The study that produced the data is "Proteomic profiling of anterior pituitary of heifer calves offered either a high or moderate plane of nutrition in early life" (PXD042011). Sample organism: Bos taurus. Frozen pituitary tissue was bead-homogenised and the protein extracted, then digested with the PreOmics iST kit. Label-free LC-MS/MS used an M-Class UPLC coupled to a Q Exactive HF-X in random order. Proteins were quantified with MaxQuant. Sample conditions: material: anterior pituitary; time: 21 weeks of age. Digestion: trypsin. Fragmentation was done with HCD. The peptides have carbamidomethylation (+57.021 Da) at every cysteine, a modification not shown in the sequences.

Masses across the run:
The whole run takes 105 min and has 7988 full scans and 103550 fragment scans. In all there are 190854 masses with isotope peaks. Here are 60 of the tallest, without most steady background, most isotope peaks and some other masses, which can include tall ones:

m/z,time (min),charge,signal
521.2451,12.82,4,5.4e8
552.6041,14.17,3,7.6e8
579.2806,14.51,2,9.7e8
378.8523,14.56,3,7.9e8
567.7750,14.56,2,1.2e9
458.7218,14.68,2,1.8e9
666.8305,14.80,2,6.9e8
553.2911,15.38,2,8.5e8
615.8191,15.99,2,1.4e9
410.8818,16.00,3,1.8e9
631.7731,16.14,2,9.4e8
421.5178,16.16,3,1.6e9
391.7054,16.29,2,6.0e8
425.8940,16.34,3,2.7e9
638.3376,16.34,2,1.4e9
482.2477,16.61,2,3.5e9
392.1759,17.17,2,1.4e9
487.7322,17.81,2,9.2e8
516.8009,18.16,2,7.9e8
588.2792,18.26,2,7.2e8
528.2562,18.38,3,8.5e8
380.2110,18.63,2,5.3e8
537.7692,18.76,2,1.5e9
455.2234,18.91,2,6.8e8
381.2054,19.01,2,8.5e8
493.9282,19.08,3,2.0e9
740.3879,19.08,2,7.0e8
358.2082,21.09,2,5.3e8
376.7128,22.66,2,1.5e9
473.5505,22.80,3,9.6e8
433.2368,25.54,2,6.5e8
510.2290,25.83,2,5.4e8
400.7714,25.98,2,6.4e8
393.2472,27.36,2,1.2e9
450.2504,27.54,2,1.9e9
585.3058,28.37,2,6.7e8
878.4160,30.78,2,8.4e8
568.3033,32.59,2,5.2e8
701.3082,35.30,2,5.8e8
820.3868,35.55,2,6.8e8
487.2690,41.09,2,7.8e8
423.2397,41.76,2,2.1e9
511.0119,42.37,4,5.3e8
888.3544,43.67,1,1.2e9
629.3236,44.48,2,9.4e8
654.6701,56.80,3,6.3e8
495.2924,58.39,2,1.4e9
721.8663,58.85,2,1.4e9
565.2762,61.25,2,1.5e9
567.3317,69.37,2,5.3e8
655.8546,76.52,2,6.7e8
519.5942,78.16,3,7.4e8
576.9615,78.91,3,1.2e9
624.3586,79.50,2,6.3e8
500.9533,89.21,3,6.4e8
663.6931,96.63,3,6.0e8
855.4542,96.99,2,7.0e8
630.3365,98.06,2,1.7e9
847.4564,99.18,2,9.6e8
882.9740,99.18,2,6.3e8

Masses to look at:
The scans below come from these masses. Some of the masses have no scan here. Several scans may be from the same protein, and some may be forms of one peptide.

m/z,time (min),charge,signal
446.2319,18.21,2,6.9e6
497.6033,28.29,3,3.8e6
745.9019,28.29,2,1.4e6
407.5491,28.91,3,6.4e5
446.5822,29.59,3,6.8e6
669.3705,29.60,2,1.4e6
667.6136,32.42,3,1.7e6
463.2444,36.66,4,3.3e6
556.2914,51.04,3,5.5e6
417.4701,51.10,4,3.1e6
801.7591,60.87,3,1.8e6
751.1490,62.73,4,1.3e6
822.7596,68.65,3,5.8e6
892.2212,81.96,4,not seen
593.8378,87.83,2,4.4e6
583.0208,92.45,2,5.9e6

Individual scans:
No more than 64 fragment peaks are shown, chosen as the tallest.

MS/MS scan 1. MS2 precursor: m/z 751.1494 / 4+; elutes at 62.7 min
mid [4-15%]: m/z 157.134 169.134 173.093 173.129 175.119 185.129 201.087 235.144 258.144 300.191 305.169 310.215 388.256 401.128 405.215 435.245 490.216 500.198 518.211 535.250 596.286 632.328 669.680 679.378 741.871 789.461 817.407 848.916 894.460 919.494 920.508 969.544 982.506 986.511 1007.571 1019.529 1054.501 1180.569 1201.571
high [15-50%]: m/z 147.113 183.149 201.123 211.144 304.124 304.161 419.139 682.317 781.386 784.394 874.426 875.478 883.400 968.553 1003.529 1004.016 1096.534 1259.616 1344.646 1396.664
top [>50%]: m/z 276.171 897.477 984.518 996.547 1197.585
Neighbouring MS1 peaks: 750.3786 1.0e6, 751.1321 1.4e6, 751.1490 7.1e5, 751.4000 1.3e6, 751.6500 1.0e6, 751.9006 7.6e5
Peaks accounted for: 147.113 y1 +K | 388.256 y3 +LQ | 632.328 y5 +ED | 817.407 y7 +NA | 874.426 y8 +G | 1259.616 y12 | 848.916 y16(2+) | 201.087 b2 +AE | 784.394 b7 | 897.477 b8 +L | 996.547 b9 +V | 258.144 y2-17 | 173.093 a2 | 968.553 a9 | 310.215 LVP internal
Plausible peptides:
1. AEELRQGLVPLVNSVHGSQLGNAEDLQK (0.90)
From: Apolipoprotein A-IV (APOA4, Q32PJ2)

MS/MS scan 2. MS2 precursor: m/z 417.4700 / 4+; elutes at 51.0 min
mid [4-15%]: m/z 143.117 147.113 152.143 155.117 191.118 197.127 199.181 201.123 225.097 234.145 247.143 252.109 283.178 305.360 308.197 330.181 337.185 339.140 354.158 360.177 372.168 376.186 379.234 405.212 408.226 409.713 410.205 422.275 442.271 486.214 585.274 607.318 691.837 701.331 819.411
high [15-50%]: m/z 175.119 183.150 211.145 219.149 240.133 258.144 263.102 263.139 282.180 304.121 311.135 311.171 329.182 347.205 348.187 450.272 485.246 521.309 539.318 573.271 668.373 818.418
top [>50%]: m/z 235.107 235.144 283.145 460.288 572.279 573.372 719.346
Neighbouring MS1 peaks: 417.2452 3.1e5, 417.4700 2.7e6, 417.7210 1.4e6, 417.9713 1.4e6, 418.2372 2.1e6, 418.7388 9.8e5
Peaks accounted for: 147.113 y1 +K | 234.145 y2 +S | 348.187 y3 +N | 485.246 y4 +H | 572.279 y5 +S | 719.346 y6 +F | 360.177 y6(2+) | 818.418 y7 +V | 409.713 y7(2+) | 258.144 b2 +EK | 539.318 b5 +PLA | 701.331 y6-18 | 240.133 b2-18 | 337.185 b3-18 | 450.272 b4-18 | 521.309 b5-18 | 668.373 b6-18 | 282.180 PLA internal | 339.140 SHN internal | 354.158 FSH-18 internal | 372.168 FSH internal | 410.205 FYV internal
Plausible peptides:
1. EKPLAFYVFSHNSK (0.99)
From: Aldehyde dehydrogenase (ALDH3A2, A0A3Q1LV44)
Probably co-isolated: DFLLTAR (2+), giving 175.119 y1 | 263.102 b2 | 347.205 y3 | 376.186 b3 | 460.288 y4 | 573.372 y5

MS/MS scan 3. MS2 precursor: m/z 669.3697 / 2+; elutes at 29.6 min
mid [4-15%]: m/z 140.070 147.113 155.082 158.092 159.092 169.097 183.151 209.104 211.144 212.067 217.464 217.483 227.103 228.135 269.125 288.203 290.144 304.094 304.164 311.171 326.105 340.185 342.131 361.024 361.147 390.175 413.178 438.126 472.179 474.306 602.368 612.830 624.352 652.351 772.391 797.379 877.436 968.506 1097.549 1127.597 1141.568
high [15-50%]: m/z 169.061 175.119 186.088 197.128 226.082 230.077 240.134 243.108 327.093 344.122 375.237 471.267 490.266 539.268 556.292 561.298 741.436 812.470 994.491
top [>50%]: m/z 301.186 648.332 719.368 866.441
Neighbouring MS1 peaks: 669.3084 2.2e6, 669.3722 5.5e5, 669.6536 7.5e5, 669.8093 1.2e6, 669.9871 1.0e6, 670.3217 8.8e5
Peaks accounted for: 175.119 y1 +R | 471.267 y4 +PAQ | 741.436 y7 +AAK | 812.470 y8 +A | 1127.597 y10 +EW | 612.830 y11(2+) +P | 211.144 b2 +LP | 340.185 b3 +E | 158.092 y1-17 | 183.151 a2 | 159.092 W immonium
Plausible peptides:
1. LPEWAAAKPAQR (0.99)
From: Aldehyde dehydrogenase (ALDH3A2, A0A3Q1LV44)

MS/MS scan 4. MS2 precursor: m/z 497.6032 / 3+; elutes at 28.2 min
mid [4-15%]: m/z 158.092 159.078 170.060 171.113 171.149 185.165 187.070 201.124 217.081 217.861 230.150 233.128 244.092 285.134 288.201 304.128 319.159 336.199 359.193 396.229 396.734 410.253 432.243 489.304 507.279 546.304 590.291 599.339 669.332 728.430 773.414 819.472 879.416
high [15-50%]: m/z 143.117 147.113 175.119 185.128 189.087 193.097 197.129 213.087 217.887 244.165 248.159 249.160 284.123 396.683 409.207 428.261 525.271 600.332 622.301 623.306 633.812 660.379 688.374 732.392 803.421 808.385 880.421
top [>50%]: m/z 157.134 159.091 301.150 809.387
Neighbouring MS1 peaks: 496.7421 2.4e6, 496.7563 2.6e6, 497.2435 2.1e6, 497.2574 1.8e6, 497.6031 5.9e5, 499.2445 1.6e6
Peaks accounted for: 147.113 y1 +K | 248.159 y2 +T | 489.304 y4 +LQ | 732.392 y6 +DQ | 803.421 y7 +A | 428.261 b4 | 688.374 b6 +PY | 230.150 y2-18 | 359.193 y3-17 | 600.332 y5-17 | 410.253 b4-18 | 660.379 a6
Plausible peptides:
1. GRLTPYADQLQTK (0.99)
From: Apolipoprotein A-IV (APOA4, Q32PJ2)
Probably co-isolated: LAWDATSTK (2+), giving 185.128 b2 | 507.279 y5 | 622.301 y6 | 808.385 y7 | 879.416 y8

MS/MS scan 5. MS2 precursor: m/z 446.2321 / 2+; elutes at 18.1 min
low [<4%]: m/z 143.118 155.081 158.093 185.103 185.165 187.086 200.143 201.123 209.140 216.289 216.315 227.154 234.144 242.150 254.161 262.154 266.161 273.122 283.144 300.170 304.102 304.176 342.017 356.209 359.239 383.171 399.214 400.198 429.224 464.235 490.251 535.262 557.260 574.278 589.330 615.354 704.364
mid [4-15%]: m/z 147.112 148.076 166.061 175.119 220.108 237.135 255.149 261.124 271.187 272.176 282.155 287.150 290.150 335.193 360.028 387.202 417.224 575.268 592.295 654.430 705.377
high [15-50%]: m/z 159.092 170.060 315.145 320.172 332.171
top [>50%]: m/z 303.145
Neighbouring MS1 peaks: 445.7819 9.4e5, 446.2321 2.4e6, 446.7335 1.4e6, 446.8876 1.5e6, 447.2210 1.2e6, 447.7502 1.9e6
Peaks accounted for: 147.112 y1 +K | 234.144 y2 +S | 335.193 y3 +T | 464.235 y4 +E | 592.295 y5 +Q | 705.377 y6 +L | 300.170 b2 +WL | 574.278 y5-18 | 575.268 y5-17 | 272.176 a2 | 159.092 W immonium
Plausible peptides:
1. WLQETSK (0.99)
From: Host cell factor 1 (HCFC1, E1BGF3)

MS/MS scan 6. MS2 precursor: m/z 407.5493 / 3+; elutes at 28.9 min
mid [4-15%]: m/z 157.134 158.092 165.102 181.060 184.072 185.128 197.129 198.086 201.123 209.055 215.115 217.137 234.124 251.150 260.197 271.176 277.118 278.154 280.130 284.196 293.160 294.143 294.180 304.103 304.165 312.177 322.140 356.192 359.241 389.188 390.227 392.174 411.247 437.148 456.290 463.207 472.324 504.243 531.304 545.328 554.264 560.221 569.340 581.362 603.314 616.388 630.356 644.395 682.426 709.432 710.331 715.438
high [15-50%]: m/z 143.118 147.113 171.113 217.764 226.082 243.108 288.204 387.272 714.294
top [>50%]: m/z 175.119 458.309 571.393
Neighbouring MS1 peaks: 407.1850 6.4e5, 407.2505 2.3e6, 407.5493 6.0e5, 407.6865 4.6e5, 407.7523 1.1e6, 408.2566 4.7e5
Peaks accounted for: 175.119 y1 +R | 392.174 y3 +CG | 463.207 y4 +A | 531.304 b5 | 644.395 b6 +I | 158.092 y1-17 | 215.115 y2-17 | 560.221 y5-17 | 616.388 a6
Plausible peptides:
1. FRVAGINACGR (0.90)
From: Host cell factor 1 (HCFC1, E1BGF3)
Probably co-isolated: NQLAVLR (2+), giving 243.108 b2 | 288.204 y2 | 356.192 b3 | 387.272 y3 | 458.309 y4 | 571.393 y5

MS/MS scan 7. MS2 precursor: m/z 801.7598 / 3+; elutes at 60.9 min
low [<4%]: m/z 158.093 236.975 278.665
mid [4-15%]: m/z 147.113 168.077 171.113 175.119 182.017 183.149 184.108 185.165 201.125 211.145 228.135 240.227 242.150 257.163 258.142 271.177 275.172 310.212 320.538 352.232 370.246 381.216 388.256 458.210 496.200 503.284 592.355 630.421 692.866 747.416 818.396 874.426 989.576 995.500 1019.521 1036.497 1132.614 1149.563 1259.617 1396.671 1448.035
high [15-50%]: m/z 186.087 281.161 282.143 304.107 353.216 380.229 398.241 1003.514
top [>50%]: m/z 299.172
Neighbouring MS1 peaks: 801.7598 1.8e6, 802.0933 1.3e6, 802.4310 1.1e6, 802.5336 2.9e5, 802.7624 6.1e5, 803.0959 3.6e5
Relative to scan 1, this peptide measures about 598.31 Da lighter. Shared peaks include that scan's y1, y3, y8 and y12. Shifted by that mass: that scan's b7 to 186.087 (b2 here), b8 to 299.172 (b3 here), b9 to 398.241 (b4 here).
Peaks accounted for: 147.113 y1 +K | 275.172 y2 +Q | 388.256 y3 +L | 503.284 y4 +D | 874.426 y8 | 1259.617 y12 | 1396.671 y13 +H | 1003.514 y19(2+) | 186.087 b2 +QG | 299.172 b3 +L | 398.241 b4 +V | 257.163 y2-18 | 258.142 y2-17 | 370.246 y3-18 | 168.077 b2-18 | 281.161 b3-18 | 282.143 b3-17 | 380.229 b4-18 | 381.216 b4-17 | 989.576 b10-18 | 158.093 a2 | 271.177 a3 | 171.113 GL internal | 183.149 PL-28 internal | 211.145 PL internal | 242.150 QL internal | 310.212 LVP internal
Plausible peptides:
1. QGLVPLVNSVHGSQLGNAEDLQK (0.90)
From: Apolipoprotein A-IV (APOA4, Q32PJ2)

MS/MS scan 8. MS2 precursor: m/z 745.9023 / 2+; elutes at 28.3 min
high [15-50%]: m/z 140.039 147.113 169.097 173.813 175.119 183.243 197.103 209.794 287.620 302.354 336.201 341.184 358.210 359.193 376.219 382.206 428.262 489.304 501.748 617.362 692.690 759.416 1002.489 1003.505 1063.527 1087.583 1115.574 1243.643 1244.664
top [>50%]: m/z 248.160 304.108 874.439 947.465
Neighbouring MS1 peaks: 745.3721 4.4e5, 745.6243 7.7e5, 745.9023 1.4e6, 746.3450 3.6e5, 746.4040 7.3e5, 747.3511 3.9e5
The same neutral mass as scan 4, at another charge and at about the same time. Shared peaks include scan 4's b4, y1, y2 and y4.
Peaks accounted for: 147.113 y1 +K | 248.160 y2 +T | 376.219 y3 +Q | 489.304 y4 +L | 617.362 y5 +Q | 428.262 b4 | 759.416 b7 +PYA | 874.439 b8 +D | 1002.489 b9 +Q | 501.748 b9(2+) | 1115.574 b10 +L | 1243.643 b11 +Q | 358.210 y3-18 | 359.193 y3-17 | 197.103 b2-17 | 1087.583 a10
Plausible peptides:
1. GRLTPYADQLQTK (0.99)
From: Apolipoprotein A-IV (APOA4, Q32PJ2)

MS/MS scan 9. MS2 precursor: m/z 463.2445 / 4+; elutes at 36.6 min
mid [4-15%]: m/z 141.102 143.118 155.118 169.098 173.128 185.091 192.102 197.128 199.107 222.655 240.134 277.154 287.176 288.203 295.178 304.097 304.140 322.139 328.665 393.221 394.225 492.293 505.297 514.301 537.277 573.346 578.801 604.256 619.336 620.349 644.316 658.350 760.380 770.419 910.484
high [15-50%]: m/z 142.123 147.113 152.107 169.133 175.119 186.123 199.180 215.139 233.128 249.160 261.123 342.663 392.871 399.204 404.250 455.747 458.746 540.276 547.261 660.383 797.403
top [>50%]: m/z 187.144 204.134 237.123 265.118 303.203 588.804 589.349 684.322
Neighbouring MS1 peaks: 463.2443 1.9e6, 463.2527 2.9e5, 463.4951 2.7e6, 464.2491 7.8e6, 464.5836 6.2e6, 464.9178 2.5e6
Peaks accounted for: 147.113 y1 +K | 204.134 y2 +G | 303.203 y3 +V | 152.107 y3(2+) | 404.250 y4 +T | 505.297 y5 +T | 619.336 y6 +N | 547.261 b4 | 684.322 b5 +H | 342.663 b5(2+) | 797.403 b6 +I | 399.204 b6(2+) | 910.484 b7 +L | 455.747 b7(2+) | 537.277 b8(2+) +Y | 186.123 y2-18 | 658.350 y7-18 | 760.380 y8-17 | 578.801 b9-18(2+) | 458.746 precursor-18(4+) | 322.139 YTG internal
Plausible peptides:
1. QRFDHILYTGNTTVGK (0.99)
From: Aldehyde dehydrogenase (ALDH3A2, A0A3Q1LV44)

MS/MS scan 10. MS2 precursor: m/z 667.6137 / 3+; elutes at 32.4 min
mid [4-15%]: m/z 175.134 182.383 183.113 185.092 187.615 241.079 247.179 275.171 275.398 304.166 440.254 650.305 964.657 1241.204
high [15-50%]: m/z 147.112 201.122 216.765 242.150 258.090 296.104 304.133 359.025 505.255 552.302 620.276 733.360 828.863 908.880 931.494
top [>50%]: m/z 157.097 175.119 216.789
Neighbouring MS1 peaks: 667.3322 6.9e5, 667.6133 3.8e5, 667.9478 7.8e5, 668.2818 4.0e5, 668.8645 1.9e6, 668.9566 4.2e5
Peaks accounted for: 175.119 y1 +R | 505.255 y4 +VAC | 620.276 y5 +D | 733.360 y6 +L | 828.863 y13(2+) | 908.880 y14(2+) +C | 185.092 b2 +SP | 157.097 a2
Plausible peptides:
1. SPCYVDRDCDLDVACR (0.90)
From: Aldehyde dehydrogenase (ALDH3A2, A0A3Q1LV44)

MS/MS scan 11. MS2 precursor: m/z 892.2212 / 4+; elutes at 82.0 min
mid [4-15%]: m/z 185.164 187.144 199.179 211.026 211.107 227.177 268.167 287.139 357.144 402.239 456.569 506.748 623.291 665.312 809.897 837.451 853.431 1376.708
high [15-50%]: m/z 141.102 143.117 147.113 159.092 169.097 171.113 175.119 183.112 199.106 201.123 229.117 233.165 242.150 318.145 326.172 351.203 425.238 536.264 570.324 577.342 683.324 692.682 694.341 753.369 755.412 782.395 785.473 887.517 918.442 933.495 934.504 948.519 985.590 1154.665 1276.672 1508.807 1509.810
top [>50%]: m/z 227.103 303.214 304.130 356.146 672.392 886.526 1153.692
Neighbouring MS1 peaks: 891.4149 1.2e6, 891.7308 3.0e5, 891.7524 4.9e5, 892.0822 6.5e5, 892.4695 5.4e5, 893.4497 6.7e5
Peaks accounted for: 147.113 y1 +K | 672.392 y6 | 785.473 y7 +L | 886.526 y8 +T | 985.590 y9 +V | 1153.692 y11 +PA | 577.342 y11(2+) | 1508.807 y14 +PEE | 229.117 b2 +EV | 683.324 b6 | 782.395 b7 +V | 853.431 b8 +A | 211.107 b2-18 | 665.312 b6-18 | 201.123 a2 | 268.167 PVA internal | 326.172 VEP internal | 356.146 EPE internal | 425.238 PEVV internal | 1509.810 y14 iso1
Plausible peptides:
1. EVEPEVVAEGAPGRPVAELQPEEPAVTLPSEVLK (0.90)
From: Mitochondrial proton/calcium exchanger protein (LETM1, Q0VCA3)

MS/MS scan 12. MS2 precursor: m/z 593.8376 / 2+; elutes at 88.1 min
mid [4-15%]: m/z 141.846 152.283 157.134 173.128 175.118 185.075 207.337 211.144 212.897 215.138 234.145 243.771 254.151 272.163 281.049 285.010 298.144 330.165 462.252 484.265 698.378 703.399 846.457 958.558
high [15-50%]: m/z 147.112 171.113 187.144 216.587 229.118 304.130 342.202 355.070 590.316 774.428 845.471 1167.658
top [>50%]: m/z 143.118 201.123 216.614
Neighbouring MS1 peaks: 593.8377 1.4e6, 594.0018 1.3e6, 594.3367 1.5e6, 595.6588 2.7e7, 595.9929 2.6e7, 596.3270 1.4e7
Peaks accounted for: 147.112 y1 +K | 234.145 y2 +S | 462.252 y4 +DL | 590.316 y6 +GA | 703.399 y7 +I | 774.428 y8 +A | 845.471 y9 +A | 958.558 y10 +L | 229.118 b2 +DI | 342.202 b3 +L | 201.123 a2
Plausible peptides:
1. DILAAIGADLSK (0.99)
From: Aldehyde dehydrogenase (ALDH3A2, A0A3Q1LV44)

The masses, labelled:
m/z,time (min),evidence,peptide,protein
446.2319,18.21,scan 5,WLQETSK,HCFC1
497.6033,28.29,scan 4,GRLTPYADQLQTK,APOA4
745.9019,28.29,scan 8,GRLTPYADQLQTK,APOA4
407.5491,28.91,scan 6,FRVAGINACGR,HCFC1
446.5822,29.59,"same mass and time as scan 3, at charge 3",LPEWAAAKPAQR,ALDH3A2
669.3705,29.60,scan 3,LPEWAAAKPAQR,ALDH3A2
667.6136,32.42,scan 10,SPCYVDRDCDLDVACR,ALDH3A2
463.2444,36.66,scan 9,QRFDHILYTGNTTVGK,ALDH3A2
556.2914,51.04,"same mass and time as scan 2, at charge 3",EKPLAFYVFSHNSK,ALDH3A2
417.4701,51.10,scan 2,EKPLAFYVFSHNSK,ALDH3A2
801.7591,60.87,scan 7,QGLVPLVNSVHGSQLGNAEDLQK,APOA4
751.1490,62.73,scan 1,AEELRQGLVPLVNSVHGSQLGNAEDLQK,APOA4
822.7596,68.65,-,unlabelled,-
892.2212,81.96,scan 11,EVEPEVVAEGAPGRPVAELQPEEPAVTLPSEVLK,LETM1
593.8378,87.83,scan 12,DILAAIGADLSK,ALDH3A2
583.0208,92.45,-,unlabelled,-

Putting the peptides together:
- Scans 1, 4, 7 and 8: 3 peptides of Apolipoprotein A-IV (APOA4, Q32PJ2). These scans cover residues 199-211 and 260-287 of its 380 residues.
- Scans 2, 3, 9, 10 and 12: 5 peptides of Aldehyde dehydrogenase (ALDH3A2, A0A3Q1LV44). These scans cover residues 40-51, 75-86, 176-191, 212-227 and 356-369 of its 505 residues.
- Scans 5 and 6: 2 peptides of Host cell factor 1 (HCFC1, E1BGF3). These scans cover residues 1878-1888 and 2013-2019 of its 2049 residues.